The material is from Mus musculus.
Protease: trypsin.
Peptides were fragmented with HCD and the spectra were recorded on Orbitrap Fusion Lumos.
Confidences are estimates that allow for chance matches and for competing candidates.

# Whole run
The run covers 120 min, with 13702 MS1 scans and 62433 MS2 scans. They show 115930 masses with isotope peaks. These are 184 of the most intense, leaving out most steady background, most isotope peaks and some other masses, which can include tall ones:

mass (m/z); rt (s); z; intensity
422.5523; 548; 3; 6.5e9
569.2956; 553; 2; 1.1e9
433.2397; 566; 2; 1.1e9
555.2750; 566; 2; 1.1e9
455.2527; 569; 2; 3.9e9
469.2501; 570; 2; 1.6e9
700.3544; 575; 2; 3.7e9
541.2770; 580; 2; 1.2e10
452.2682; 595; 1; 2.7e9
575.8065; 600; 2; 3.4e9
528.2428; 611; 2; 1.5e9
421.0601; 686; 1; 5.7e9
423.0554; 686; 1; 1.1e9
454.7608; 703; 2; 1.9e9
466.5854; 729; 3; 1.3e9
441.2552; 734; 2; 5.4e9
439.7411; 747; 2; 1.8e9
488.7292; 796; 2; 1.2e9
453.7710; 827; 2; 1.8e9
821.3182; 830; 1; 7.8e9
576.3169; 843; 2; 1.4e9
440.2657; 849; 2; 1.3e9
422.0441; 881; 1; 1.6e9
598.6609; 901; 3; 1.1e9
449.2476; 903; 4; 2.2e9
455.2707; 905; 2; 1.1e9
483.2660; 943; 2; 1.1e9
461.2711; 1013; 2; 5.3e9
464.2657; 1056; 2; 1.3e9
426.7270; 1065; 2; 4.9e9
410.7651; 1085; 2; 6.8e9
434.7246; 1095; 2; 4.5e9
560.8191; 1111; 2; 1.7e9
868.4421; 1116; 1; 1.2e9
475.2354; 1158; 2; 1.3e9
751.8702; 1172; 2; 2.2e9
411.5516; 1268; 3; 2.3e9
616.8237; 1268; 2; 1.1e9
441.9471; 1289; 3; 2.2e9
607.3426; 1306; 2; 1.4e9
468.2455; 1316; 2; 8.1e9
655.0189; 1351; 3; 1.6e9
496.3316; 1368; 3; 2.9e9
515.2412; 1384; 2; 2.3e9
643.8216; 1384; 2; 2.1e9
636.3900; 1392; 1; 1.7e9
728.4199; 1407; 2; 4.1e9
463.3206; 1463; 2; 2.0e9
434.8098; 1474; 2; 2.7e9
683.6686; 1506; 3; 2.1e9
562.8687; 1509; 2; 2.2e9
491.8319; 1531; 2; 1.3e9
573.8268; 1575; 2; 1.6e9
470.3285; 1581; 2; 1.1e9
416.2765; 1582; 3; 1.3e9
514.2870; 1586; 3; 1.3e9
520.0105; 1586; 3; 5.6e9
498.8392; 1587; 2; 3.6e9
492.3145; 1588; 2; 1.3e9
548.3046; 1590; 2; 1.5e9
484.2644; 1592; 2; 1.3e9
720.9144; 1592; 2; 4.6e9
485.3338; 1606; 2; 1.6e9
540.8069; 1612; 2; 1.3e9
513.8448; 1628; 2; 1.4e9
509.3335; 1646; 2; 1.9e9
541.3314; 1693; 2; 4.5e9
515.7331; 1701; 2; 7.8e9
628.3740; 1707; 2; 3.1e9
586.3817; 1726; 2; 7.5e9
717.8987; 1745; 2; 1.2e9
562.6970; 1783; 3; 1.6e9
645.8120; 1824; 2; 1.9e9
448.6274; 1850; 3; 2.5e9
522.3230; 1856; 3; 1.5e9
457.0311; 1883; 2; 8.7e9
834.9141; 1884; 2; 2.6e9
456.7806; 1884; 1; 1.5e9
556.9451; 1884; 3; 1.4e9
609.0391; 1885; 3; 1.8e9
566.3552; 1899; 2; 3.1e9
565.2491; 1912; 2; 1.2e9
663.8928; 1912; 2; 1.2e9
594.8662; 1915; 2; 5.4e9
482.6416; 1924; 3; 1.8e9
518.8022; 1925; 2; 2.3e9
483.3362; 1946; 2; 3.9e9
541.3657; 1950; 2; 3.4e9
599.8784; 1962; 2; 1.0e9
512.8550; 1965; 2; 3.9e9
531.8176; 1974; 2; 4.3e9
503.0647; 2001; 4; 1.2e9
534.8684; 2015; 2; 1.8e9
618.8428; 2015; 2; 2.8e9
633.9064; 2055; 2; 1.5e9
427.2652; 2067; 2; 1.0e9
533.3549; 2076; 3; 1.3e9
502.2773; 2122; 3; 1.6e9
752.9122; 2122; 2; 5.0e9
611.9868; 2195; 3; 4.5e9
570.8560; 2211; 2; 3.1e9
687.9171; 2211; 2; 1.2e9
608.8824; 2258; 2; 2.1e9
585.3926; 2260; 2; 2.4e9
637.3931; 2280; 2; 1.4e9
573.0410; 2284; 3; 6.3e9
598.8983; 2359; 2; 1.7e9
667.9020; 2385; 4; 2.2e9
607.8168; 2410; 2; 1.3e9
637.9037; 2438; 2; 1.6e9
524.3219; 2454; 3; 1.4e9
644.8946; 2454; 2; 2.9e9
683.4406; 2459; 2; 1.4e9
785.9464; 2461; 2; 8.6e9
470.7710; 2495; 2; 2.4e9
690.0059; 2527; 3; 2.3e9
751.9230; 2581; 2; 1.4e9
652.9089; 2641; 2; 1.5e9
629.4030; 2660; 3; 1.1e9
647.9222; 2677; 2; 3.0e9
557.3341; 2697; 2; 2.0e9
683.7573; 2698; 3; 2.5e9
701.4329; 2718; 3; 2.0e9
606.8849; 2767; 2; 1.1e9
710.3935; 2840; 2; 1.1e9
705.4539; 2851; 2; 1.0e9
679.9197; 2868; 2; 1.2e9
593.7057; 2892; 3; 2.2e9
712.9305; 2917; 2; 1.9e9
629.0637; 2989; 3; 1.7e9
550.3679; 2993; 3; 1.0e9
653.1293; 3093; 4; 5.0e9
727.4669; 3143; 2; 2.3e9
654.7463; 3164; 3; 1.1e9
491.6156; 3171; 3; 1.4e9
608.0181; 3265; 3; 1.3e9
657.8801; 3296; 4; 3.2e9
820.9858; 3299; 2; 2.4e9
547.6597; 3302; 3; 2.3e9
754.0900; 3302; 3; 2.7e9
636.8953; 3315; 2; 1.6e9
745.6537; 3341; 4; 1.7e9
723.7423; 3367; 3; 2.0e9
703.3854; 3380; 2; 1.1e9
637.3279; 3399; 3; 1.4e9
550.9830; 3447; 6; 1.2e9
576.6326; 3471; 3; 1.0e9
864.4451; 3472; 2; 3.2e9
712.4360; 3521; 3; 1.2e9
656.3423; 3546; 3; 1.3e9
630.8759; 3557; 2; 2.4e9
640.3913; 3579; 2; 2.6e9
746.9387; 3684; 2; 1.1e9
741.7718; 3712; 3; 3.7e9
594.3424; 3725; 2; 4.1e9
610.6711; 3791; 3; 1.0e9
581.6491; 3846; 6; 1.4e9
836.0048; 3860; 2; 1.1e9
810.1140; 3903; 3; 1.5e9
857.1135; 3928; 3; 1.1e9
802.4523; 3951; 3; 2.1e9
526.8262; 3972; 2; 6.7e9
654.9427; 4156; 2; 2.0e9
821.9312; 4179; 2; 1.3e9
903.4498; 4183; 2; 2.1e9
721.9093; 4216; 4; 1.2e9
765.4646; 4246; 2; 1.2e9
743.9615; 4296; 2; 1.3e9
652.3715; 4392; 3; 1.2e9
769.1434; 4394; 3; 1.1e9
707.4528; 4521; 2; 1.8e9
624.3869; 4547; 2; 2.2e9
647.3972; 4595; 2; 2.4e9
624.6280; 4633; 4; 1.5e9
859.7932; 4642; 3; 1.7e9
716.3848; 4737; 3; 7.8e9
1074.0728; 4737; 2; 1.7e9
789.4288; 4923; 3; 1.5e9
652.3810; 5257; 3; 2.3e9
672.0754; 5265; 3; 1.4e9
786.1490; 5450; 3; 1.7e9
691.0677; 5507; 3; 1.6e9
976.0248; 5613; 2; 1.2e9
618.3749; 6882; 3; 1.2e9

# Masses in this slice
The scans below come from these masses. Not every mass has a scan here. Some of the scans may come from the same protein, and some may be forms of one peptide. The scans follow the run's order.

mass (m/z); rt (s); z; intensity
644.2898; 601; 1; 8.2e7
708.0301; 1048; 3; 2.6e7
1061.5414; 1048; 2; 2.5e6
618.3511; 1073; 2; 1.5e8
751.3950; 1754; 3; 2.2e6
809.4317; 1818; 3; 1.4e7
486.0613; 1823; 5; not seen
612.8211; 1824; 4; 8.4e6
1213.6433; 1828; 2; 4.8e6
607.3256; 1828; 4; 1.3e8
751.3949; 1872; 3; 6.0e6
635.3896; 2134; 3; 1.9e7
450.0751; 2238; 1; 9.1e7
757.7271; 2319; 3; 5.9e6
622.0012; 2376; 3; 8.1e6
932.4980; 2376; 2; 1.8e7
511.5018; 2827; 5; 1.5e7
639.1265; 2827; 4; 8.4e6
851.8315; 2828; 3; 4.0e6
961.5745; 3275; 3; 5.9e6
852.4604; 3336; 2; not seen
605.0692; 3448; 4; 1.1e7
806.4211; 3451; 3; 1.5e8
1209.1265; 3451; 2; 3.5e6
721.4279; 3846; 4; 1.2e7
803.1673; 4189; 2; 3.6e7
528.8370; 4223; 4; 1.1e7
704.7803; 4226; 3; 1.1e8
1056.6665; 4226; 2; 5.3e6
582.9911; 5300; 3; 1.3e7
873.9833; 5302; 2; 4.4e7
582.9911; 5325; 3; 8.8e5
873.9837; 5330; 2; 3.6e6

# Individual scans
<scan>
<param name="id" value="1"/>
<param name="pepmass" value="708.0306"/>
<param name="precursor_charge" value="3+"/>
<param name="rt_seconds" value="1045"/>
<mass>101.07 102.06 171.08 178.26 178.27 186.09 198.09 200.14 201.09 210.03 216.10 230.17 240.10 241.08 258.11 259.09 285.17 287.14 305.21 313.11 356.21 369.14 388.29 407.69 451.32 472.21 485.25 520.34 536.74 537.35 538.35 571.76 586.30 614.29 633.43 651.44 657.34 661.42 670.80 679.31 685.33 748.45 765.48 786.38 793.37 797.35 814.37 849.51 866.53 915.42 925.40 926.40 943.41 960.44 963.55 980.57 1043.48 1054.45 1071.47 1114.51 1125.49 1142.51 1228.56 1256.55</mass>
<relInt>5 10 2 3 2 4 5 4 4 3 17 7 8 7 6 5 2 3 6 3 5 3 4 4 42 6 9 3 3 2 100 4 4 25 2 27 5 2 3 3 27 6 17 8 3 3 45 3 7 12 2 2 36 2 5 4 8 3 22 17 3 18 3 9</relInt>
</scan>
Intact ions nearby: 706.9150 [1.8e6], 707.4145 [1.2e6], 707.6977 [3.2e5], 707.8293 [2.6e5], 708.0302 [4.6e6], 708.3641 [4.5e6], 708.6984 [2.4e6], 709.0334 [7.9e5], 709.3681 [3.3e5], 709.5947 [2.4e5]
Peak annotations: 538.35: y2, 814.37: b7, 451.32: y1, 943.41: b8, 651.44: y3, 685.33: b6, 614.29: b5, 1071.47: b9, 1142.51: b10, 216.10: internal NT, 1114.51: a10, 765.48: y4, 915.42: a8, 102.06: Imm-E, 485.25: b4, 1256.55: b11, 786.38: a7, 240.10: internal EQ-H2O, 1043.48: a9, 866.53: y5, 241.08: internal EE-H2O, 472.21: b8++, 305.21: whole tag, 258.11: internal EQ, 748.45: y4-NH3, 101.07: Imm-Q, 198.09: internal NT-H2O, 259.09: internal EE, 963.55: y6-NH3, 356.21: b3, 201.09: internal AE, 571.76: b10++, 186.09: internal AN, 407.69: b7++, 980.57: y6, 586.30: a5, 670.80: b12-NH3++, 679.31: b12++, 287.14: internal ANT, 849.51: y5-NH3, 1228.56: a11, 797.35: b7-NH3, 1125.49: b10-NH3, 1054.45: b9-NH3, 520.34: y2-H2O, 285.17: b2, 926.40: b8-NH3, 633.43: y3-H2O, 925.40: b8-H2O
Match: RQAEEAEEQANTNLSK[TMTpro]
Confidence: almost certain
Could also be: n/a
Source protein: Myosin-6 (Myh6, Q02566) (or a close relative)

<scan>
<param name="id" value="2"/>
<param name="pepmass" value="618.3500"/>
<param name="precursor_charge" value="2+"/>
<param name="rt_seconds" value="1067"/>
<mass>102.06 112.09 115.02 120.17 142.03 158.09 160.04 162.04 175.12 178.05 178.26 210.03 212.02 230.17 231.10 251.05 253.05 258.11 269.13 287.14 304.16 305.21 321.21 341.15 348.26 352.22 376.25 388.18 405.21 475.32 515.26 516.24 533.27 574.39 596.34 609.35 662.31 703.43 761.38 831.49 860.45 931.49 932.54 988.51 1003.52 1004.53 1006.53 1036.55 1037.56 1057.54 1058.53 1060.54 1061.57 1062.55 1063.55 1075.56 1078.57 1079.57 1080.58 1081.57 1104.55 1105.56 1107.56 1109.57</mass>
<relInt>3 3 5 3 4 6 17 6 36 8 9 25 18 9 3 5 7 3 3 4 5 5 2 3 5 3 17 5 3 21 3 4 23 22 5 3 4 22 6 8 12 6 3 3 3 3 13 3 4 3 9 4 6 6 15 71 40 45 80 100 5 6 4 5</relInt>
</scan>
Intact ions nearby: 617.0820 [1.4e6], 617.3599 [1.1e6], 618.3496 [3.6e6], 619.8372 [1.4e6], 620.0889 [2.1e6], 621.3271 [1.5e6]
Peak annotations: 175.12: y1, 533.27: y4, 703.43: b4, 574.39: b3, 475.32: b2, 376.25: b1, 860.45: y7, 831.49: b5, 761.38: y6, 158.09: y1-NH3, 304.16: y2, 348.26: a1, 388.18: y3-NH3, 305.21: whole tag, 662.31: y5, 516.24: y4-NH3, 287.14: y2-NH3, 515.26: y4-H2O, 609.35: parent-H2O++, 102.06: Imm-E, 112.09: Imm-R-NH3, 932.54: b6, 405.21: y3
Match: [TMTpro]-AVVEQTER
Confidence: almost certain
Could also be: n/a
Source protein: Myosin-6 (Myh6, Q02566) (or a close relative)

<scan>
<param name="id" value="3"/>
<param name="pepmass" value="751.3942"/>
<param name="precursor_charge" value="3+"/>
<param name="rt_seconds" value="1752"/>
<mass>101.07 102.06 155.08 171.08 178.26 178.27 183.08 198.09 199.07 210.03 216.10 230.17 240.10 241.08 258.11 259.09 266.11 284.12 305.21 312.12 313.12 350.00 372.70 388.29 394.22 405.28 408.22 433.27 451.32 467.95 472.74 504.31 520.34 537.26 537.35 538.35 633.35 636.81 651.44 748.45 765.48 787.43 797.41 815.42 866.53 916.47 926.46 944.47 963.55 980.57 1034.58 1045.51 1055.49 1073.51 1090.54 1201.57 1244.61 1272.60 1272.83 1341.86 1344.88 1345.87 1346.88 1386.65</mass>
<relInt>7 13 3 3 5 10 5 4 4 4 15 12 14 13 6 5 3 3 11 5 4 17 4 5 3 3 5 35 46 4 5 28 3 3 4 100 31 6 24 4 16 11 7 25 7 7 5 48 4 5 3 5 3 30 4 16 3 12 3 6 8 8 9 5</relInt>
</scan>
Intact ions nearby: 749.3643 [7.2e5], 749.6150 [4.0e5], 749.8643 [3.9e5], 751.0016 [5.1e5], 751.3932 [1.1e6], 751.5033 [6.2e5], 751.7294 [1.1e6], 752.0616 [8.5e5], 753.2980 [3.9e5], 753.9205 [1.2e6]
Relative to scan 1, the neutral mass is about 130.09 Da heavier. The peaks in common include that scan's y1, y2, y3, y4, y5 and y6. Moved by the same mass: scan 1's b6 to 815.42 (b5 here), b7 to 944.47 (b6 here), b8 to 1073.51 (b7 here), b9 to 1201.57 (b8 here), b10 to 1272.60 (b9 here).
Peak annotations: 538.35: y2, 944.47: b6, 451.32: y1, 433.27: b1, 633.35: b3, 1073.51: b7, 504.31: b2, 815.42: b5, 651.44: y3, 765.48: y4, 1201.57: b8, 216.10: internal NT, 240.10: internal EQ-H2O, 102.06: Imm-E, 241.08: internal EE[Dehydrated], 1272.60: b9, 787.43: a5, 305.21: whole tag, 916.47: a6, 866.53: y5, 797.41: b5-H2O, 101.07: Imm-Q, 258.11: internal EQ, 1386.65: b10, 926.46: b6-H2O, 259.09: internal EE, 980.57: y6, 312.12: internal AEE[Dehydrated], 1045.51: a7, 183.08: internal E[Dehydrated]A, 198.09: internal NT-H2O, 748.45: y4-NH3, 963.55: y6-NH3, 155.08: internal E[Dehydrated]A-CO, 1055.49: b7-H2O, 405.28: a1, 1034.58: y7-NH3, 1244.61: a9, 520.34: y2-H2O
Match: [TMTpro]-QAEE[Dehydrated]AEEQANTNLSK[TMTpro]
Confidence: highly likely
Could also be: n/a
Source protein: Myosin-6 (Myh6, Q02566) (or a close relative)

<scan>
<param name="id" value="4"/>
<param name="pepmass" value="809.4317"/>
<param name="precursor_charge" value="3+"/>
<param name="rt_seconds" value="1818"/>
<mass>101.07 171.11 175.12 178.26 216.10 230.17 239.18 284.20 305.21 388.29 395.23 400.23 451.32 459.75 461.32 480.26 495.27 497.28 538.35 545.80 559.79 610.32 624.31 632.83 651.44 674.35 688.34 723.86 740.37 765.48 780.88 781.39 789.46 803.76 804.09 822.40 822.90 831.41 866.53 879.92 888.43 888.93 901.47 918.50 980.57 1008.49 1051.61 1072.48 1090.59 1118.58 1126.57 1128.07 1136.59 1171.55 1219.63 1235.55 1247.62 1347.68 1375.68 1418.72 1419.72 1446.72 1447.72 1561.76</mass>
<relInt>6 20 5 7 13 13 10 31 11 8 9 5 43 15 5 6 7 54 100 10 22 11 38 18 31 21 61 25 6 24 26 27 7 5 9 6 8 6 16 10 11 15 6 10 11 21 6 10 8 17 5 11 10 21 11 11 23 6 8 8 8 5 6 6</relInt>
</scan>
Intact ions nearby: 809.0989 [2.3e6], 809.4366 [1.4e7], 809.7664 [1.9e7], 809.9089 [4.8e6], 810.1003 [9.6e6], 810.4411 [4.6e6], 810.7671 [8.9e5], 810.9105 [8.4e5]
Compared with scan 1, this peptide measures about 304.20 Da heavier. The peaks in common include that scan's y1, y2, y3, y4, y5 and y6. Moved by the same mass, divided by the ion's charge: scan 1's b4 to 789.46, b5 to 918.50, b7 to 1118.58, b7++ to 559.79, b8 to 1247.62.
Peak annotations: 538.35: y2, 688.34: b9++, 451.32: y1, 624.31: b8++, 651.44: y3, 781.39: b11++ M+1, 780.88: b11++, 723.86: b10++, 765.48: y4, 1247.62: b8, 559.79: b7++, 1118.58: b7, 866.53: y5, 888.93: b13++ M+1, 459.75: b5++, 216.10: internal NT, 305.21: whole tag, 980.57: y6, 888.43: b13++, 1219.63: a8, 918.50: b5, 879.92: b13-NH3++, 804.09: parent-NH3+++ M+1, 395.23: b4++, 1090.59: a7, 1419.72: a10 M+1, 822.90: b12-H2O++ M+1, 1375.68: b9, 1418.72: a10, 789.46: b4, 495.27: b6++, 1347.68: a9, 831.41: b12++, 1447.72: b10 M+1, 101.07: Imm-Q, 822.40: b12-H2O++, 1051.61: y7, 901.47: b5-NH3, 803.76: parent-NH3+++, 1446.72: b10, 461.32: b1
Match: [TMTpro]-RQAEEAEEQANTNLSK[TMTpro]
Confidence: almost certain
Could also be: n/a
Source protein: Myosin-6 (Myh6, Q02566) (or a close relative)

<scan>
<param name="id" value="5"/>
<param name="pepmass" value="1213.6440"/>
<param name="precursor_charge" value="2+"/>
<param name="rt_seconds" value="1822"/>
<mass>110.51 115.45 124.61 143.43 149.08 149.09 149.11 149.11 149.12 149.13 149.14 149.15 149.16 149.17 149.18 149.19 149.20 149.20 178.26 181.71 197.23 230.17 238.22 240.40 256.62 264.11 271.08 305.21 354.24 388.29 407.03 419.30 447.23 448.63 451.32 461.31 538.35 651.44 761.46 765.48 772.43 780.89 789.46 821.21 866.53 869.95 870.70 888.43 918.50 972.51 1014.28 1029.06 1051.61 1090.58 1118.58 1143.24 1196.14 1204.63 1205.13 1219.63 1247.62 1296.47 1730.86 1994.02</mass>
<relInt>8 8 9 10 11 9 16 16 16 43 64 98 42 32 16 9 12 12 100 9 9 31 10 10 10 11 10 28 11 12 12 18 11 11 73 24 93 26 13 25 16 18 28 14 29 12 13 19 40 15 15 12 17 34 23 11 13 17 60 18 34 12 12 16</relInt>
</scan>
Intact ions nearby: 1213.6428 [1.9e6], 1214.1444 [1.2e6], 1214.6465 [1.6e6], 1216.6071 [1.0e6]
Same neutral mass as scan 4, at another charge and at about the same time. Shared peaks include that scan's b11++, b13++, y1, y2, y3, y4, y5 and y7.
Peak annotations: 538.35: y2, 451.32: y1, 1205.13: parent-NH3++, 918.50: b5, 1090.58: a7, 1247.62: b8, 866.53: y5, 305.21: whole tag, 789.46: b4, 651.44: y3, 765.48: y4, 461.31: b1, 1118.58: b7, 888.43: b13++, 1219.63: a8, 780.89: b11++, 1051.61: y7, 1204.63: parent-H2O++, 772.43: b4-NH3, 972.51: b6-NH3, 761.46: a4
Match: [TMTpro]-RQAEEAEEQANTNLSK[TMTpro]
Confidence: almost certain
Could also be: n/a
Source protein: Myosin-6 (Myh6, Q02566) (or a close relative)

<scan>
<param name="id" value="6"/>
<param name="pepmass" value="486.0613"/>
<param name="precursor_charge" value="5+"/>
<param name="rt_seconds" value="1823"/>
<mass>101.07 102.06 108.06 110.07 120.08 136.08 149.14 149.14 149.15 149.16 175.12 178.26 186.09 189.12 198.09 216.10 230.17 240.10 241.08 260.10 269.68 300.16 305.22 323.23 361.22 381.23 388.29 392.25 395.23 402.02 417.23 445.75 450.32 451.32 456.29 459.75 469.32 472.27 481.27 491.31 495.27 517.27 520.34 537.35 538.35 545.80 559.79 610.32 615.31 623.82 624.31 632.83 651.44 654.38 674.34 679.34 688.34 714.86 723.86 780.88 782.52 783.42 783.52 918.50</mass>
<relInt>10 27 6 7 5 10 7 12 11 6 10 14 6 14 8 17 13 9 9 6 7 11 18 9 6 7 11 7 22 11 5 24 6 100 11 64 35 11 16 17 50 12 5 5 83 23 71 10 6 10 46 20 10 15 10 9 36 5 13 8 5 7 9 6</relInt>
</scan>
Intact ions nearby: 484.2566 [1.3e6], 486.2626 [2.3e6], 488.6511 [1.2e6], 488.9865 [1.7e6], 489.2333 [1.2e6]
Same neutral mass as scan 4, at another charge and at about the same time. Recurring here: that scan's b7++, b8++, b9++, b10++, b11++, y1, y2 and y3.
Peak annotations: 451.32: y1, 538.35: y2, 559.79: b7++, 459.75: b5++, 495.27: b6++, 624.31: b8++, 688.34: b9++, 102.06: Imm-E, 395.23: b4++, 305.22: whole tag, 216.10: internal NT, 723.86: b10++, 651.44: y3, 101.07: Imm-Q, 679.34: b9-H2O++, 780.88: b11++, 198.09: internal NT-H2O, 269.68: y2++, 186.09: internal AN, 615.31: b8-H2O++, 918.50: b5, 714.86: b10-H2O++, 520.34: y2-H2O
Match: [TMTpro]-RQAEEAEEQANTNLSK[TMTpro]
Confidence: almost certain
Could also be: n/a
Source protein: Myosin-6 (Myh6, Q02566) (or a close relative)

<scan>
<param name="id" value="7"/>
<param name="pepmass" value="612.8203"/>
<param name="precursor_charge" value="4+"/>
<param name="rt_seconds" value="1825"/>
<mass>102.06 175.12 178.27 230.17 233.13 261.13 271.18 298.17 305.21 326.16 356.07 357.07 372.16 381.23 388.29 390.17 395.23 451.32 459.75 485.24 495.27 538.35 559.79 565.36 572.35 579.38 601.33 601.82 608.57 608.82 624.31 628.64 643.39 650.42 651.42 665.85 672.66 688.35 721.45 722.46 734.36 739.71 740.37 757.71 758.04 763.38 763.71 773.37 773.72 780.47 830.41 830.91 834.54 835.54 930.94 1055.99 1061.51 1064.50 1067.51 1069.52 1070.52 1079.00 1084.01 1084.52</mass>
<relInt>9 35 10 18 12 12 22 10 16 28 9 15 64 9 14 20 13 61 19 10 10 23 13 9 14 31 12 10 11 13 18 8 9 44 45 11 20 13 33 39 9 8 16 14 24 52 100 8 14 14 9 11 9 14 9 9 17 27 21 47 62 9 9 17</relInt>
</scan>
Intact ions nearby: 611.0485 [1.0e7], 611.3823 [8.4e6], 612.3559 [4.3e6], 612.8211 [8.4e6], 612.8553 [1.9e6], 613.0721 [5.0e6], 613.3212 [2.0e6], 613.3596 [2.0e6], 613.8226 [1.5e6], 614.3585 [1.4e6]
Peak annotations: -
Match: not identified

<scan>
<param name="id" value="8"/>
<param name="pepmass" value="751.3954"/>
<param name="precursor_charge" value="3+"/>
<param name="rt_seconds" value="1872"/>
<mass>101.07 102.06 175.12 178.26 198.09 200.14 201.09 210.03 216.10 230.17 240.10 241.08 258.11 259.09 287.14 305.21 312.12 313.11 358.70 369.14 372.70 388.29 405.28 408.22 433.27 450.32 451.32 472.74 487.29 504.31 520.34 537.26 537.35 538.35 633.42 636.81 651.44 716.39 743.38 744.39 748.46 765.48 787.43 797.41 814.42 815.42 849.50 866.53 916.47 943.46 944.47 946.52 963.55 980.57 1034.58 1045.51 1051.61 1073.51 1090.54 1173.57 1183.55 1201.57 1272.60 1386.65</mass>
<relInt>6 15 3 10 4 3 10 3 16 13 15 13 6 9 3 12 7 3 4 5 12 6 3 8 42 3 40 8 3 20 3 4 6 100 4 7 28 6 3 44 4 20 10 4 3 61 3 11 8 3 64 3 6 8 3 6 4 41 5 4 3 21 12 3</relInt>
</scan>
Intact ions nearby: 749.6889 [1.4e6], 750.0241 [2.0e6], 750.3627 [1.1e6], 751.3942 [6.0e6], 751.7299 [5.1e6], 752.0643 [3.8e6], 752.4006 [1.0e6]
Peak annotations: 538.35: y2, 944.47: b6, 815.42: b5, 744.39: b4, 433.27: b1, 1073.51: b7, 451.32: y1, 651.44: y3, 1201.57: b8, 765.48: y4, 504.31: b2, 216.10: internal NT, 102.06: Imm-E, 240.10: internal EQ-H2O, 241.08: internal E[Dehydrated]E, 305.21: whole tag, 1272.60: b9, 866.53: y5, 787.43: a5, 201.09: internal EA, 259.09: internal EE, 916.47: a6, 980.57: y6, 312.12: internal AE[Dehydrated]E, 716.39: a4, 101.07: Imm-Q, 258.11: internal EQ, 963.55: y6-NH3, 1045.51: a7, 198.09: internal NT-H2O, 1173.57: a8, 748.46: y4-NH3, 1051.61: y7, 797.41: b5-H2O, 633.42: y3-H2O, 1034.58: y7-NH3, 405.28: a1, 520.34: y2-H2O, 849.50: y5-NH3, 1386.65: b10, 487.29: b2-NH3, 287.14: internal ANT, 1183.55: b8-H2O
Match: [TMTpro]-QAE[Dehydrated]EAEEQANTNLSK[TMTpro]
Confidence: about even
Could also be: [TMTpro]-QAEE[Dehydrated]AEEQANTNLSK[TMTpro] (about even)
Too few site-determining ions to place the modification firmly.
Source protein: Myosin-6 (Myh6, Q02566) (or a close relative)

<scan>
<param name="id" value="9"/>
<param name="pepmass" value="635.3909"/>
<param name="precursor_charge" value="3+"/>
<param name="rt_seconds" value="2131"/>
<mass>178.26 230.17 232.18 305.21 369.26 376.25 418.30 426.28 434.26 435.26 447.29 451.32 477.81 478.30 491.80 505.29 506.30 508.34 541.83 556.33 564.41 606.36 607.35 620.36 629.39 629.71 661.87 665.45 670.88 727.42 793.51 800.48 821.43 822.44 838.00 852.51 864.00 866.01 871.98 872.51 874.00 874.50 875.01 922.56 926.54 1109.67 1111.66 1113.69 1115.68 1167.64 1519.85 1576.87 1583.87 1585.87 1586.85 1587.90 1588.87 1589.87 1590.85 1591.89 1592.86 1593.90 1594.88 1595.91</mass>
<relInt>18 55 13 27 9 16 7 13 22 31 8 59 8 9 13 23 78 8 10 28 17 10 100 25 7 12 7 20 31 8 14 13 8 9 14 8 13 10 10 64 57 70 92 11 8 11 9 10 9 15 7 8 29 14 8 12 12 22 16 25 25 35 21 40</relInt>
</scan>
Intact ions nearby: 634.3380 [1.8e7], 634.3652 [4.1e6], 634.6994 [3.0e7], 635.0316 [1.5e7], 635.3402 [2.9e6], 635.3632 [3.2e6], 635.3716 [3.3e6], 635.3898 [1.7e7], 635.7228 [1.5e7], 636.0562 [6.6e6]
Peak annotations: 451.32: y1, 670.88: b6++, 556.33: b4++, 305.21: whole tag, 620.36: b5++, 665.45: y3, 564.41: y2, 1167.64: y7, 793.51: y4, 426.28: b2++, 491.80: b3++, 629.71: parent-NH3+++, 922.56: y5, 369.26: b1++, 727.42: b7++, 629.39: parent-H2O+++, 661.87: b6-H2O++
Match: [TMTpro]-K[TMTpro]NMEQTIK[TMTpro]
Confidence: almost certain
Could also be: n/a
Source protein: Myosin-6 (Myh6, Q02566) (or a close relative)

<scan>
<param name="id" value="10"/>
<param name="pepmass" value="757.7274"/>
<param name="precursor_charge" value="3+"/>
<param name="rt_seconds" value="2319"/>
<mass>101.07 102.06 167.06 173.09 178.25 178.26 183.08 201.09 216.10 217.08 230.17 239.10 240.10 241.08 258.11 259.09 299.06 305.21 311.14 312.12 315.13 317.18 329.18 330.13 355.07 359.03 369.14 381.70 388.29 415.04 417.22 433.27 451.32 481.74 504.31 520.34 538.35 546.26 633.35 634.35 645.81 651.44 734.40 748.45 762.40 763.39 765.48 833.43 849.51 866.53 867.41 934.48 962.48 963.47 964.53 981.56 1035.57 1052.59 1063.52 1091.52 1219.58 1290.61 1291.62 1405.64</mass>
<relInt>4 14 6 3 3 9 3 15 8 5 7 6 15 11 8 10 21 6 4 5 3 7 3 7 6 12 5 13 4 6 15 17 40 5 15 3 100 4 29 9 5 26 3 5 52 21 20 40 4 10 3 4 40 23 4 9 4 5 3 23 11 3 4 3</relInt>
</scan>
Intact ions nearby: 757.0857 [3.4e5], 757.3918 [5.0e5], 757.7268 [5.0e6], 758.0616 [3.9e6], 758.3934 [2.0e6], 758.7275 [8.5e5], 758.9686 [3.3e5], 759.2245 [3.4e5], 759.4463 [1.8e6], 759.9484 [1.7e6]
Compared with scan 3, this peptide measures about 19.00 Da heavier. The peaks in common include that scan's b1, b2, b3, y1, y2, y3, y4 and y5. Shifted by that mass: scan 3's b10 to 1405.64.
Peak annotations: 538.35: y2, 762.40: b4, 962.48: b6, 833.43: b5, 451.32: y1, 633.35: b3, 651.44: y3, 1091.52: b7, 765.48: y4, 433.27: b1, 504.31: b2, 201.09: internal AE, 240.10: internal EQ-H2O, 102.06: Imm-E, 241.08: internal EE-H2O, 1219.58: b8, 866.53: y5, 259.09: internal EE, 981.56: y6, 216.10: internal TN, 258.11: internal EQ, 330.13: internal AEE, 305.21: whole tag, 312.12: internal AEE-H2O, 1052.59: y7, 748.45: y4-NH3, 217.08: internal N[Deamidated]T, 964.53: y6-NH3, 1291.62: b9 M+1, 1035.57: y7-NH3, 934.48: a6, 101.07: Imm-Q, 849.51: y5-NH3, 734.40: a4, 1063.52: a7, 1405.64: b10, 1290.61: b9, 183.08: internal AE-H2O, 315.13: internal QAN[Deamidated], 520.34: y2-H2O, 329.18: internal TNL, 173.09: internal AE-CO
Match: [TMTpro]-QAEEAEEQAN[Deamidated]TNLSK[TMTpro]
Confidence: almost certain
Could also be: n/a
Source protein: Myosin-6 (Myh6, Q02566) (or a close relative)

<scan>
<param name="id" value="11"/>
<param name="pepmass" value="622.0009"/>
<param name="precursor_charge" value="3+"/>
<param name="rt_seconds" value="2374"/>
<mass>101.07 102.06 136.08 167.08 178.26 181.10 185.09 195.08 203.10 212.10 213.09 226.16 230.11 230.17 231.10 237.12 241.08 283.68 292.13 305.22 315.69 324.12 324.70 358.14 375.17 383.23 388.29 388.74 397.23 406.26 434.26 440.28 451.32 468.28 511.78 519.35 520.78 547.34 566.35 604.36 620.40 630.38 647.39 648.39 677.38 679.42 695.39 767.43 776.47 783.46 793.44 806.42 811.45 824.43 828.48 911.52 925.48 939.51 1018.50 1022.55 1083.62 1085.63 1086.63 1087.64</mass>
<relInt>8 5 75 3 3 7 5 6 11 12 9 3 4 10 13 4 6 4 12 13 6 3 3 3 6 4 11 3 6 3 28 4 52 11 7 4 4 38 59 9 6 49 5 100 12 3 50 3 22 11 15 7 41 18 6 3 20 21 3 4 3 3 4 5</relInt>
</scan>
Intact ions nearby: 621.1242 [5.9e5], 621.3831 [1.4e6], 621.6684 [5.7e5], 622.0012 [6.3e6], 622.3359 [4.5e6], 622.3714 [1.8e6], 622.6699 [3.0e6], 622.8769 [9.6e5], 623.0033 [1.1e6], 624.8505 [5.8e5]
Peak annotations: 648.39: b3, 136.08: Imm-Y, 566.35: y2, 451.32: y1, 695.39: y3, 630.38: b3-H2O, 811.45: b4, 547.34: b2, 434.26: b1, 939.51: b5, 925.48: y5, 824.43: y4, 793.44: b4-H2O, 305.22: whole tag, 231.10: internal TE, 212.10: internal QT-H2O, 292.13: internal YQ, 677.38: y3-H2O, 203.10: internal TE-CO, 783.46: a4, 213.09: internal TE-H2O, 101.07: Imm-Q, 806.42: y4-H2O, 620.40: a3, 102.06: Imm-E, 283.68: y2++, 519.35: a2, 230.11: internal QT, 1022.55: b6-H2O, 911.52: a5, 406.26: a1, 226.16: y1++
Match: [TMTpro]-ELTYQTEEDK[TMTpro]
Confidence: almost certain
Could also be: n/a
Source protein: Myosin-6 (Myh6, Q02566)

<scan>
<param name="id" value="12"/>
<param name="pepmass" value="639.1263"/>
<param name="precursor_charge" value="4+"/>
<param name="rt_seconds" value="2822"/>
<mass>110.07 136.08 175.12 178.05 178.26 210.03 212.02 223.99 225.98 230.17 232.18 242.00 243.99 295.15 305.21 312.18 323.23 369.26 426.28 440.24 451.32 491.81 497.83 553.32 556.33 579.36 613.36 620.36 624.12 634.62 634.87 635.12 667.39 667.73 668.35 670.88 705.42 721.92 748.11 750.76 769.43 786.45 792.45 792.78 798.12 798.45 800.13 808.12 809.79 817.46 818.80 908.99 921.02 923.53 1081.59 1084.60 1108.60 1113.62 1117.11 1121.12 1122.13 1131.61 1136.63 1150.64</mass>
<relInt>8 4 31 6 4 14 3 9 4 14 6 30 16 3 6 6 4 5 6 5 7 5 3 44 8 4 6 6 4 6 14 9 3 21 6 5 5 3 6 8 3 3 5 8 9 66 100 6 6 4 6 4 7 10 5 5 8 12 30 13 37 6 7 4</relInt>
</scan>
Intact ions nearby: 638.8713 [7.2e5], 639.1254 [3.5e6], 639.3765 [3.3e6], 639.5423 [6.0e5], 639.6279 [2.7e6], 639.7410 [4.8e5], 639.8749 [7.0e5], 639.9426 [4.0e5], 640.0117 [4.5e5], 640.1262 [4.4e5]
Relative to scan 9, the neutral mass is about 649.33 Da heavier. Recurring here: scan 9's b1++, b2++, b3++, b4++, b5++ and b6++.
Peak annotations: 553.32: y4, 175.12: y1, 667.73: b9+++, 634.87: parent-NH3++++, 635.12: parent-NH3++++ M+1, 556.33: b4++, 110.07: Imm-H, 668.35: y5, 634.62: parent-H2O++++, 748.11: b11+++, 312.18: y2, 305.21: whole tag, 426.28: b2++, 620.36: b5++, 369.26: b1++, 491.81: b3++, 705.42: b10+++, 670.88: b6++, 440.24: y3, 908.99: y12++, 721.92: y9++, 786.45: y10++, 295.15: y2-NH3
Match: [TMTpro]-K[TMTpro]NMEQTIK[TMTpro]DLQHR
Confidence: almost certain
Could also be: n/a
Source protein: Myosin-6 (Myh6, Q02566) (or a close relative)

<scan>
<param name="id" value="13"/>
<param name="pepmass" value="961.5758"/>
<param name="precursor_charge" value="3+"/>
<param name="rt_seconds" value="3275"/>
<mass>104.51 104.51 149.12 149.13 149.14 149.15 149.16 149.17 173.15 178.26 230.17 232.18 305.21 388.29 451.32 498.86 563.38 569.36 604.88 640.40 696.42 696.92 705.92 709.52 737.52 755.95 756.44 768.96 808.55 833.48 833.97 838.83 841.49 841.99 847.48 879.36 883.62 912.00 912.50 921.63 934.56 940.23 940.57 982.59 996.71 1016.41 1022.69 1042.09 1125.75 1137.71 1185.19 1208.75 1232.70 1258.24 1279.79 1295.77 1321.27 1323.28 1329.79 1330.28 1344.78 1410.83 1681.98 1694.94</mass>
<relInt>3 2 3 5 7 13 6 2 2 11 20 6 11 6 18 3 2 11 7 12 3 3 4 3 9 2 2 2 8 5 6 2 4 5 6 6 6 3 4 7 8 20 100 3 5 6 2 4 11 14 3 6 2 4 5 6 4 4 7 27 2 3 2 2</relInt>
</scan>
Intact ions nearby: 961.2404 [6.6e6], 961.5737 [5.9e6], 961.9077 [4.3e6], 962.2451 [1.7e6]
Peak annotations: 940.23: parent-CH4SO+++, 451.32: y1, 1137.71: b5, 640.40: b7++, 569.36: b5++, 305.21: whole tag, 1125.75: y4, 737.52: b1, 808.55: b2, 604.88: b6++, 921.63: b3, 883.62: y2, 1208.75: b6, 1279.79: b7, 996.71: y3, 705.92: b8++, 1410.83: b8, 709.52: a1, 498.86: y3++, 1681.98: y10-CH4SO, 1022.69: b4, 563.38: y4++
Match: [TMTpro]-K[TMTpro]AITDAAMM[Oxidation]AEELK[TMTpro]K[TMTpro]
Confidence: highly likely
Could also be: n/a
Source protein: Myosin-6 (Myh6, Q02566) (or a close relative)

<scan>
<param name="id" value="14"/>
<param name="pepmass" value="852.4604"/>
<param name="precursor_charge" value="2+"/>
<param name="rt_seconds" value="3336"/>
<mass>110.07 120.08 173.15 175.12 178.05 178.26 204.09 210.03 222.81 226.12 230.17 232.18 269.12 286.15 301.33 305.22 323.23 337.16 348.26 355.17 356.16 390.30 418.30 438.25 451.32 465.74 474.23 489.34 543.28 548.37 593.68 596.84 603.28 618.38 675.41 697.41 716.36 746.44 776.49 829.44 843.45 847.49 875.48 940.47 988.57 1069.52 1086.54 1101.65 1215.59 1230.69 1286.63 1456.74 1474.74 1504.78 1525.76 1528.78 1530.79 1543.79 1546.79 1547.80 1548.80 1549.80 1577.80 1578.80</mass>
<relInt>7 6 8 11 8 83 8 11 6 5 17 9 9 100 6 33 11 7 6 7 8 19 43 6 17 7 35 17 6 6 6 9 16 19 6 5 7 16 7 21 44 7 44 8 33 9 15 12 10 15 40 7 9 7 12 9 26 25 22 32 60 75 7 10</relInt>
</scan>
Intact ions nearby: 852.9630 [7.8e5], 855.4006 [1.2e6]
Peak annotations: 286.15: y2, 875.48: b5, 843.45: parent-H2O++, 418.30: b1, 1286.63: y11, 474.23: y4, 988.57: b6, 305.22: whole tag, 829.44: y7, 390.30: a1, 618.38: b3, 489.34: b2, 603.28: y5, 746.44: b4, 1086.54: y9, 1230.69: b8, 1101.65: b7, 175.12: y1, 1215.59: y10, 269.12: y2-NH3, 1069.52: y9-NH3, 356.16: y3-NH3, 940.47: y8-H2O, 355.17: y3-H2O, 847.49: a5, 716.36: y6
Match: [TMTpro]-LAEQELIETSE[Dehydrated]R
Confidence: highly likely
Could also be: n/a
Source protein: Myosin-6 (Myh6, Q02566) (or a close relative)

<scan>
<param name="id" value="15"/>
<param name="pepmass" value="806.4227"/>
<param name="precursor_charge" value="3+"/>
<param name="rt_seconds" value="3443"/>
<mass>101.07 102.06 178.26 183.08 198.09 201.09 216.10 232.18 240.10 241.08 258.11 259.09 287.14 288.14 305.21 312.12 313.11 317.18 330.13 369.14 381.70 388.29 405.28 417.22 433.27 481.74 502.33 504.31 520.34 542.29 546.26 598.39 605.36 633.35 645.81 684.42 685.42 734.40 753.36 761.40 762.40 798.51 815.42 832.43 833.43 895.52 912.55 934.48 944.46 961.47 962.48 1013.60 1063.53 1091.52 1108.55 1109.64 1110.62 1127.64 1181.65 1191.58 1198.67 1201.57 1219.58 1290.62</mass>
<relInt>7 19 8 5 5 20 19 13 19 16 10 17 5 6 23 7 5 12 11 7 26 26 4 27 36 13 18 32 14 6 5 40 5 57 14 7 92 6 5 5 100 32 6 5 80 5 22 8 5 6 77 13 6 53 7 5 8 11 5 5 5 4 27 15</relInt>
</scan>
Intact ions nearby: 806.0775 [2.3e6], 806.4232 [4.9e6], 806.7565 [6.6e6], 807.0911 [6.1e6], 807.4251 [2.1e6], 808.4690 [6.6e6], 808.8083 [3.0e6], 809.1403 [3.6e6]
Relative to scan 10, this peptide measures about 146.09 Da heavier. Shared peaks include scan 10's b2, b3, b4, b5, b6, b7, b8 and b9. Shifted by that mass: scan 10's y6 to 1127.64 (y7 here), y7 to 1198.67 (y8 here).
Peak annotations: 762.40: b4, 685.42: y3, 833.43: b5, 962.48: b6, 633.35: b3, 1091.52: b7, 598.39: y2, 433.27: b1, 798.51: y4, 504.31: b2, 1219.58: b8, 305.21: whole tag, 912.55: y5, 201.09: internal AE, 240.10: internal EQ-H2O, 102.06: Imm-E, 216.10: internal NT, 502.33: internal SK[TMTpro]-H2O, 259.09: internal EE, 241.08: internal EE-H2O, 1290.62: b9, 520.34: internal SK[TMTpro], 1013.60: y6, 1127.64: y7, 330.13: internal AEE, 258.11: internal EQ, 934.48: a6, 1110.62: y7-NH3, 101.07: Imm-Q, 1063.53: a7, 734.40: a4, 815.42: b5-H2O, 287.14: internal ANT, 1181.65: y8-NH3, 1191.58: a8, 183.08: internal AE-H2O, 605.36: a3, 944.46: b6-H2O, 895.52: y5-NH3, 198.09: internal NT-H2O, 1198.67: y8, 1201.57: b8-H2O, 405.28: a1
Match: [TMTpro]-QAEEAEEQANTNLSK[TMTpro]F
Confidence: almost certain
Could also be: n/a
Source protein: Myosin-6 (Myh6, Q02566) (or a close relative)

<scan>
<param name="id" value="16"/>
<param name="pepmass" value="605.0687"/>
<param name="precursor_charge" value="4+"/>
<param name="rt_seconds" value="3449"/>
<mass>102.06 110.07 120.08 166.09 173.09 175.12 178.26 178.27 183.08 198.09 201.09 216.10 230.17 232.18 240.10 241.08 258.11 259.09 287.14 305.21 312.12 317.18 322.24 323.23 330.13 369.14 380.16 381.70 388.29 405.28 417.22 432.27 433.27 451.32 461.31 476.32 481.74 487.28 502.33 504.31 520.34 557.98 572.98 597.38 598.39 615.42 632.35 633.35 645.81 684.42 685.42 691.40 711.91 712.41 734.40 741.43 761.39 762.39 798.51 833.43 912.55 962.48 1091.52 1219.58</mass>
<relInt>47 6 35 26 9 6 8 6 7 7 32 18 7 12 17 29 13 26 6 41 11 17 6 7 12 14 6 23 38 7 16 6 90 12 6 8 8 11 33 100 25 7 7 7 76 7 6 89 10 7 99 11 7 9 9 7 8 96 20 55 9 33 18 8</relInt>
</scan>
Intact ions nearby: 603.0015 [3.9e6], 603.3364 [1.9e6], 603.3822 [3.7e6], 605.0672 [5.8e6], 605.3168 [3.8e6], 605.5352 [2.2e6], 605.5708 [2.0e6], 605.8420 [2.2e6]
Same neutral mass as scan 15, in a different charge state and at about the same time. Recurring here: that scan's b5, b6, b7, b8, y2, y3, y4 and y5.
Peak annotations: 504.31: b2, 685.42: y3, 762.39: b4, 433.27: b1, 633.35: b3, 598.39: y2, 833.43: b5, 102.06: Imm-E, 305.21: whole tag, 120.08: Imm-F, 502.33: internal SK[TMTpro]-H2O, 962.48: b6, 201.09: internal AE, 241.08: internal EE-H2O, 259.09: internal EE, 166.09: y1, 520.34: internal SK[TMTpro], 798.51: y4, 1091.52: b7, 216.10: internal NT, 240.10: internal EQ-H2O, 258.11: internal EQ, 330.13: internal AEE, 487.28: b2-NH3, 312.12: internal AEE-H2O, 912.55: y5, 173.09: internal AE-CO, 734.40: a4, 1219.58: b8, 476.32: a2, 183.08: internal AE-H2O, 198.09: internal NT-H2O, 405.28: a1, 287.14: internal ANT
Match: [TMTpro]-QAEEAEEQANTNLSK[TMTpro]F
Confidence: almost certain
Could also be: n/a
Source protein: Myosin-6 (Myh6, Q02566) (or a close relative)

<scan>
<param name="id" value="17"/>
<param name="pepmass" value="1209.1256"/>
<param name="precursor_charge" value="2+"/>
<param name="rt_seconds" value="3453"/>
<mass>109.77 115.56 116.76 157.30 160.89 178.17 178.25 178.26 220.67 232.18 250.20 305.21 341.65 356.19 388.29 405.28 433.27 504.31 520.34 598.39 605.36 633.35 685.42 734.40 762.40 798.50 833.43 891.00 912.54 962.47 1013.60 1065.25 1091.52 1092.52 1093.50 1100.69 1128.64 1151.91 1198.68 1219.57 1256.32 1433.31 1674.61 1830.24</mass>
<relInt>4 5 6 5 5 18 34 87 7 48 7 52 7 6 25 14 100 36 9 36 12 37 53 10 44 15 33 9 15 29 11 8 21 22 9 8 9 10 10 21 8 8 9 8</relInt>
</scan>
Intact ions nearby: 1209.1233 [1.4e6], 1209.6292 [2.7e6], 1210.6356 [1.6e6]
Same neutral mass as scan 16, in a different charge state and at about the same time. The peaks in common include that scan's b5, b6, b7, b8, y2, y3, y4 and y5.
Peak annotations: 433.27: b1, 685.42: y3, 305.21: whole tag, 762.40: b4, 633.35: b3, 504.31: b2, 598.39: y2, 833.43: b5, 962.47: b6, 1092.52: b7 M+1, 1219.57: b8, 1091.52: b7, 912.54: y5, 798.50: y4, 405.28: a1, 605.36: a3, 1013.60: y6, 1198.68: y8, 734.40: a4, 520.34: internal SK[TMTpro]
Match: [TMTpro]-QAEEAEEQANTNLSK[TMTpro]F
Confidence: almost certain
Could also be: n/a
Source protein: Myosin-6 (Myh6, Q02566) (or a close relative)

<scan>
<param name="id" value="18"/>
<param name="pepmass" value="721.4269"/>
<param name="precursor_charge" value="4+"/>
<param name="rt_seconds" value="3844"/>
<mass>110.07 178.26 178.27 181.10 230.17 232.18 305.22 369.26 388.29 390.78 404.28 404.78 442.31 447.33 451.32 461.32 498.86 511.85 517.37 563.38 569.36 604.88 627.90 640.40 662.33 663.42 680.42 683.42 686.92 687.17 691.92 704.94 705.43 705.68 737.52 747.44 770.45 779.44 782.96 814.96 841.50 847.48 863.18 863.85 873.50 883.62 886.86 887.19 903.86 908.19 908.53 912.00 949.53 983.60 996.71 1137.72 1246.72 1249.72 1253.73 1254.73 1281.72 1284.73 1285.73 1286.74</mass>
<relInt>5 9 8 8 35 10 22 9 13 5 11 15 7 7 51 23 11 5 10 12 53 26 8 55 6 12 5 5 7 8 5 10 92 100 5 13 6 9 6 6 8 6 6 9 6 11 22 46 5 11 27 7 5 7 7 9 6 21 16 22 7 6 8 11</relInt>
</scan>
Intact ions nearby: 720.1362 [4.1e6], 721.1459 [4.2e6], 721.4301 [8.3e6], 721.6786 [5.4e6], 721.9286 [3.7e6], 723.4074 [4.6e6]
Same neutral mass as scan 13, in a different charge state, but 9 min later. Shared peaks include scan 13's b5++, b6++, b7++, y1, y2, y3, y3++ and y4++.
Peak annotations: 705.68: parent-CH4SO++++ M+1, 705.43: parent-CH4SO++++, 640.40: b7++, 569.36: b5++, 451.32: y1, 604.88: b6++, 461.32: b3++, 305.22: whole tag, 404.78: b2++, 663.42: y6++, 563.38: y4++, 883.62: y2, 498.86: y3++, 779.44: b9++, 369.26: b1++, 1137.72: b5, 841.50: y10-CH4SO++, 627.90: y5++, 442.31: y2++, 996.71: y3, 814.96: b10++, 873.50: y10++, 511.85: b4++, 737.52: b1
Match: [TMTpro]-K[TMTpro]AITDAAMM[Oxidation]AEELK[TMTpro]K[TMTpro]
Confidence: about even
Could also be: [TMTpro]-K[TMTpro]AITDAAM[Oxidation]MAEELK[TMTpro]K[TMTpro] (about even)
Too few site-determining ions to place the modification firmly.
Source protein: Myosin-6 (Myh6, Q02566) (or a close relative)

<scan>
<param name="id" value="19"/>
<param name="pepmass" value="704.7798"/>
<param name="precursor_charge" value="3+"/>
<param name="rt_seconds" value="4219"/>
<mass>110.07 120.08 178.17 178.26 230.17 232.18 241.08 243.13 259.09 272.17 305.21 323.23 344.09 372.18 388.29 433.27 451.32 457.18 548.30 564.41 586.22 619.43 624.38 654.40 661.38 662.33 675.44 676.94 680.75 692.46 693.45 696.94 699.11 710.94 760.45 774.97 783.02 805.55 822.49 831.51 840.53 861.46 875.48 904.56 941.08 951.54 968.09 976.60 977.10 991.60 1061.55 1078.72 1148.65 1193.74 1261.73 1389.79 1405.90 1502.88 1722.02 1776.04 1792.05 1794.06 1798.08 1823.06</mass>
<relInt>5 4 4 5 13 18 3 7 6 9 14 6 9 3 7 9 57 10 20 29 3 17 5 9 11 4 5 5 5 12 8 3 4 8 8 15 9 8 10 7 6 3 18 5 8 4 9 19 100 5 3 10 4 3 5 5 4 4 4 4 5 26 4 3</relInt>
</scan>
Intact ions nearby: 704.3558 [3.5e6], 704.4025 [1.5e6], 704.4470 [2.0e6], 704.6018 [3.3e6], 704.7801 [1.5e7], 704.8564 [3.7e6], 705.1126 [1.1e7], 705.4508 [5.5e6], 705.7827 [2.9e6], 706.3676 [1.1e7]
Peak annotations: 451.32: y1, 564.41: y2, 548.30: b2, 875.48: b5, 619.43: y5++, 774.97: b8++, 305.21: whole tag, 692.46: y3, 661.38: b3, 433.27: b1, 783.02: y8++, 654.40: b6++, 760.45: b4, 805.55: y4, 710.94: b7++, 831.51: b9++, 840.53: y9++, 676.94: y6++, 675.44: y3-NH3, 699.11: parent-NH3+++
Match: [TMTpro]-QDLVDK[TMTpro]LQLK[TMTpro]
Confidence: almost certain
Could also be: n/a
Source protein: Myosin-6 (Myh6, Q02566) (or a close relative)

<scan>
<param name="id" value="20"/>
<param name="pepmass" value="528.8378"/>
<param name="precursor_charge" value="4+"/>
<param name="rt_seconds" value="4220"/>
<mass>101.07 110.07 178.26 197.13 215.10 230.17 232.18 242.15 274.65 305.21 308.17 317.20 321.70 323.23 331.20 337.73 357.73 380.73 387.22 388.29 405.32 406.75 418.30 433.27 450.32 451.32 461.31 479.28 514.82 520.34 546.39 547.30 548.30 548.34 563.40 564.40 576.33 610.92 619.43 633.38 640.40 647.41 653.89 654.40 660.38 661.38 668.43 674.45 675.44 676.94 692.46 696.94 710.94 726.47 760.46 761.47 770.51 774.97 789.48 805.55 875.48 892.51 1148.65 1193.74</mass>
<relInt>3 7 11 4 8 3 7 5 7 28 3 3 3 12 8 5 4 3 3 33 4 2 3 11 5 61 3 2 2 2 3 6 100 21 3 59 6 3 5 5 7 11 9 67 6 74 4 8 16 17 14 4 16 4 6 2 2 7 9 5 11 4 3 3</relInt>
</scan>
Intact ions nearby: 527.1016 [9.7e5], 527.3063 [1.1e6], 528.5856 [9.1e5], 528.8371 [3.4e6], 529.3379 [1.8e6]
Same neutral mass as scan 19, in a different charge state and at about the same time. Recurring here: scan 19's b7++, b8++, y1, y2, y3, y4, y5++ and y6++.
Peak annotations: 548.30: b2, 661.38: b3, 654.40: b6++, 451.32: y1, 564.40: y2, 305.21: whole tag, 548.34: internal DK[TMTpro], 676.94: y6++, 675.44: y3-NH3, 710.94: b7++, 692.46: y3, 647.41: internal VDK[TMTpro], 875.48: b5, 433.27: b1, 789.48: internal DK[TMTpro]LQ, 674.45: y3-H2O, 215.10: internal VD, 774.97: b8++, 760.46: b4, 805.55: y4, 242.15: internal LQ, 619.43: y5++, 633.38: a3, 668.43: y6-NH3++, 726.47: y7++, 610.92: y5-NH3++, 546.39: y2-H2O, 101.07: Imm-Q, 520.34: internal DK[TMTpro]-CO
Match: [TMTpro]-QDLVDK[TMTpro]LQLK[TMTpro]
Confidence: almost certain
Could also be: n/a
Source protein: Myosin-6 (Myh6, Q02566) (or a close relative)

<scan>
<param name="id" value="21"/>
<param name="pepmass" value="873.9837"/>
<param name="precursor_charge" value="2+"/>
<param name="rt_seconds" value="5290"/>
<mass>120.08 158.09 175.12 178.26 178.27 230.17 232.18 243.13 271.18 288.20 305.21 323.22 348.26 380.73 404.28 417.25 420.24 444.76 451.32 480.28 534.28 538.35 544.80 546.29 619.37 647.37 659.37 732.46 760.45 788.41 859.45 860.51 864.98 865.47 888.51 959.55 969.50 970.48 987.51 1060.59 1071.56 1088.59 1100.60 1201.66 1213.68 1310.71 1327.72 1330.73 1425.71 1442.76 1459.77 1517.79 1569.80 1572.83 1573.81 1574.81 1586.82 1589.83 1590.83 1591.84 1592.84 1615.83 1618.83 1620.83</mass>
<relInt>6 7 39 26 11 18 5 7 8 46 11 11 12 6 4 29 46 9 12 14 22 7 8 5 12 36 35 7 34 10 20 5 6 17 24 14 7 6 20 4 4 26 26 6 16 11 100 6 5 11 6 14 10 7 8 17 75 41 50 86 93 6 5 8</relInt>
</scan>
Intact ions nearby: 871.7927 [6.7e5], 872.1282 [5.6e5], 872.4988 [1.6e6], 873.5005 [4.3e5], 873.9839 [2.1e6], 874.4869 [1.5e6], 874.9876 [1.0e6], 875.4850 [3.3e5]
Peak annotations: 1327.72: y11, 288.20: y2, 420.24: b1, 175.12: y1, 647.37: b3, 659.37: y5, 760.45: b4, 417.25: y3, 1088.59: b7, 1100.60: y9, 888.51: b5, 534.28: b2, 987.51: y8, 859.45: y7, 865.47: parent-NH3++, 1213.68: y10, 959.55: b6, 619.37: a3, 305.21: whole tag, 788.41: y6, 271.18: y2-NH3, 1572.83: b11, 732.46: a4, 158.09: y1-NH3, 243.13: internal EL, 969.50: y8-H2O, 1330.73: b9, 970.48: y8-NH3, 1459.77: b10, 864.98: parent-H2O++, 546.29: y4, 860.51: a5, 1071.56: b7-NH3, 1060.59: a7
Match: [TMTpro]-N[Deamidated]NLLQAELEELR
Confidence: almost certain
Could also be: n/a
Source protein: Myosin-6 (Myh6, Q02566) (or a close relative)

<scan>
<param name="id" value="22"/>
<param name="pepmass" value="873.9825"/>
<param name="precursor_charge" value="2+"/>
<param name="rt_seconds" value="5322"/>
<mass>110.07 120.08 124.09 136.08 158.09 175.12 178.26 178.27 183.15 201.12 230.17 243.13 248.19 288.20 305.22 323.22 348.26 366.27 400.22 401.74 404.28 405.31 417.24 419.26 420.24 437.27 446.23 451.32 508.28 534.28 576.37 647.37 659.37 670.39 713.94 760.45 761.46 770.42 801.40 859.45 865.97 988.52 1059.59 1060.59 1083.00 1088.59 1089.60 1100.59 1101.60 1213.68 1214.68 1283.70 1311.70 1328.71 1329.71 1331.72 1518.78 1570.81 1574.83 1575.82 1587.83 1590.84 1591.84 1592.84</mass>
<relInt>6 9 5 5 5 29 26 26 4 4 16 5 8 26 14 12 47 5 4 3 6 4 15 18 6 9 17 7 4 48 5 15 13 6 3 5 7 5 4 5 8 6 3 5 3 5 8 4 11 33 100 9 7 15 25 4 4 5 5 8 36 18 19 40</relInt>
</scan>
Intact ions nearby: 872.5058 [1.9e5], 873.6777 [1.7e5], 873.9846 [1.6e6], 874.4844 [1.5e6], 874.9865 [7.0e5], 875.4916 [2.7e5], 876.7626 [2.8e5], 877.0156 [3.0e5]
Same precursor as scan 21. A modification may sit on another residue here, which would move the fragments between the two sites. Recurring here: that scan's b7, y1, y2, y3, y5, y7, y9 and y10.
Peak annotations: 534.28: b2, 1213.68: y10, 175.12: y1, 288.20: y2, 1329.71: y11 M+1, 419.26: b1, 1328.71: y11, 417.24: y3, 647.37: b3, 305.22: whole tag, 659.37: y5, 1060.59: a7, 760.45: b4, 158.09: y1-NH3, 859.45: y7, 1088.59: b7, 1100.59: y9, 400.22: y3-NH3
Match: [TMTpro]-NN[Deamidated]LLQAELEELR
Confidence: almost certain
Could also be: n/a
Source protein: Myosin-6 (Myh6, Q02566) (or a close relative)

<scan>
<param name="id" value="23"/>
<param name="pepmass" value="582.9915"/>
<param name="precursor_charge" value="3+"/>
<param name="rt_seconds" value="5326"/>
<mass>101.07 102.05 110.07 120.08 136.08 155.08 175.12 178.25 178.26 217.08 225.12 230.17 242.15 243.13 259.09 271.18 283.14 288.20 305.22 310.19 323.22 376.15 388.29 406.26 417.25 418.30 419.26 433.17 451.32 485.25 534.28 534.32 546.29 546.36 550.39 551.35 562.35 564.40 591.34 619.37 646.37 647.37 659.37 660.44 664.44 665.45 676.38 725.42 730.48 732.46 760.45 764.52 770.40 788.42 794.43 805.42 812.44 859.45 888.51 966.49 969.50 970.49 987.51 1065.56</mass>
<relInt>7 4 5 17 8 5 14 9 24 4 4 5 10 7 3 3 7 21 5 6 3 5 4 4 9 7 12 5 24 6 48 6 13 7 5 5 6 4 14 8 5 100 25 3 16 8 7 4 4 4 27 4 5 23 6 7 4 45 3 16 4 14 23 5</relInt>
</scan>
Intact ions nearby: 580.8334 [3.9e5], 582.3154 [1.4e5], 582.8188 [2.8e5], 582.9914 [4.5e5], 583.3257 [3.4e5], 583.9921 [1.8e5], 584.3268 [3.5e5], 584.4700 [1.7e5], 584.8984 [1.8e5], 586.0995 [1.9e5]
The same neutral mass as scan 21, in a different charge state. A modification may sit on another residue here, which would move the fragments between the two sites. The peaks in common include that scan's y1, y2, y3, y4, y5, y6, y7 and y8.
Peak annotations: 647.37: b3, 534.28: b2, 859.45: y7, 760.45: b4, 659.37: y5, 987.51: y8, 788.42: y6, 288.20: y2, 970.49: y8-NH3, 175.12: y1, 546.29: y4, 419.26: b1, 242.15: internal LQ, 417.25: y3, 619.37: a3, 101.07: Imm-Q, 243.13: internal EL, 485.25: y8-H2O++, 305.22: whole tag, 770.40: y6-H2O, 102.05: Imm-E, 225.12: internal EL-H2O, 969.50: y8-H2O, 259.09: internal EE, 271.18: y2-NH3, 888.51: b5
Match: [TMTpro]-NN[Deamidated]LLQAELEELR
Confidence: almost certain
Could also be: n/a
Source protein: Myosin-6 (Myh6, Q02566) (or a close relative)

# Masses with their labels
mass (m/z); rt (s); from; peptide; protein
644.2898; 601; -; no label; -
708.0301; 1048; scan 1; RQAEEAEEQANTNLSK[TMTpro]; Myh6 (or a close relative)
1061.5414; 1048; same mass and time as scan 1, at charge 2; RQAEEAEEQANTNLSK[TMTpro]; Myh6 (or a close relative)
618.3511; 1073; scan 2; [TMTpro]-AVVEQTER; Myh6 (or a close relative)
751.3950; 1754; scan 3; [TMTpro]-QAEE[Dehydrated]AEEQANTNLSK[TMTpro]; Myh6 (or a close relative)
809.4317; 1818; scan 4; [TMTpro]-RQAEEAEEQANTNLSK[TMTpro]; Myh6 (or a close relative)
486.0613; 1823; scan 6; [TMTpro]-RQAEEAEEQANTNLSK[TMTpro]; Myh6 (or a close relative)
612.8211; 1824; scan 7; no label; -
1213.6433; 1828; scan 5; [TMTpro]-RQAEEAEEQANTNLSK[TMTpro]; Myh6 (or a close relative)
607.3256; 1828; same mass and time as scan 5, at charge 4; [TMTpro]-RQAEEAEEQANTNLSK[TMTpro]; Myh6 (or a close relative)
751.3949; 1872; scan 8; [TMTpro]-QAE[Dehydrated]EAEEQANTNLSK[TMTpro] (site uncertain); Myh6 (or a close relative)
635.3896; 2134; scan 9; [TMTpro]-K[TMTpro]NMEQTIK[TMTpro]; Myh6 (or a close relative)
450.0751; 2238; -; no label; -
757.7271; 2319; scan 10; [TMTpro]-QAEEAEEQAN[Deamidated]TNLSK[TMTpro]; Myh6 (or a close relative)
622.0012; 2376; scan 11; [TMTpro]-ELTYQTEEDK[TMTpro]; Myh6
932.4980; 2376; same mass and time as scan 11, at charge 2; [TMTpro]-ELTYQTEEDK[TMTpro]; Myh6
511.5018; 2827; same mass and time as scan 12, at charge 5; [TMTpro]-K[TMTpro]NMEQTIK[TMTpro]DLQHR; Myh6 (or a close relative)
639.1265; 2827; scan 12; [TMTpro]-K[TMTpro]NMEQTIK[TMTpro]DLQHR; Myh6 (or a close relative)
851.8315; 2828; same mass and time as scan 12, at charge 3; [TMTpro]-K[TMTpro]NMEQTIK[TMTpro]DLQHR; Myh6 (or a close relative)
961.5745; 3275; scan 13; [TMTpro]-K[TMTpro]AITDAAMM[Oxidation]AEELK[TMTpro]K[TMTpro]; Myh6 (or a close relative)
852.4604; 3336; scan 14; [TMTpro]-LAEQELIETSE[Dehydrated]R; Myh6 (or a close relative)
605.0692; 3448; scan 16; [TMTpro]-QAEEAEEQANTNLSK[TMTpro]F; Myh6 (or a close relative)
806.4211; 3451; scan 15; [TMTpro]-QAEEAEEQANTNLSK[TMTpro]F; Myh6 (or a close relative)
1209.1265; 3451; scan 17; [TMTpro]-QAEEAEEQANTNLSK[TMTpro]F; Myh6 (or a close relative)
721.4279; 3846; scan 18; [TMTpro]-K[TMTpro]AITDAAMM[Oxidation]AEELK[TMTpro]K[TMTpro] (site uncertain); Myh6 (or a close relative)
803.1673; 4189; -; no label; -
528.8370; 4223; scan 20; [TMTpro]-QDLVDK[TMTpro]LQLK[TMTpro]; Myh6 (or a close relative)
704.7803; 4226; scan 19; [TMTpro]-QDLVDK[TMTpro]LQLK[TMTpro]; Myh6 (or a close relative)
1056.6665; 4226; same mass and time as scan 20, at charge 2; [TMTpro]-QDLVDK[TMTpro]LQLK[TMTpro]; Myh6 (or a close relative)
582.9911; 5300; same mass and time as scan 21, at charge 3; [TMTpro]-N[Deamidated]NLLQAELEELR; Myh6 (or a close relative)
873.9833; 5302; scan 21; [TMTpro]-N[Deamidated]NLLQAELEELR; Myh6 (or a close relative)
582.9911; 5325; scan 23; [TMTpro]-NN[Deamidated]LLQAELEELR; Myh6 (or a close relative)
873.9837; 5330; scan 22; [TMTpro]-NN[Deamidated]LLQAELEELR; Myh6 (or a close relative)

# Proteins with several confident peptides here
- Scans 1, 2, 3, 4, 5, 6, 8, 9, 10, 11, 12, 13, 14, 15, 16, 17, 18, 19, 20, 21, 22 and 23: 11 peptides of Myosin-6 (Myh6, Q02566). These scans cover residues 1680-1699, 1703-1714, 1759-1773, 1786-1798, 1851-1860, 1867-1876 and 1882-1898 of its 1938 residues. 10 of the peptides could also come from a close relative.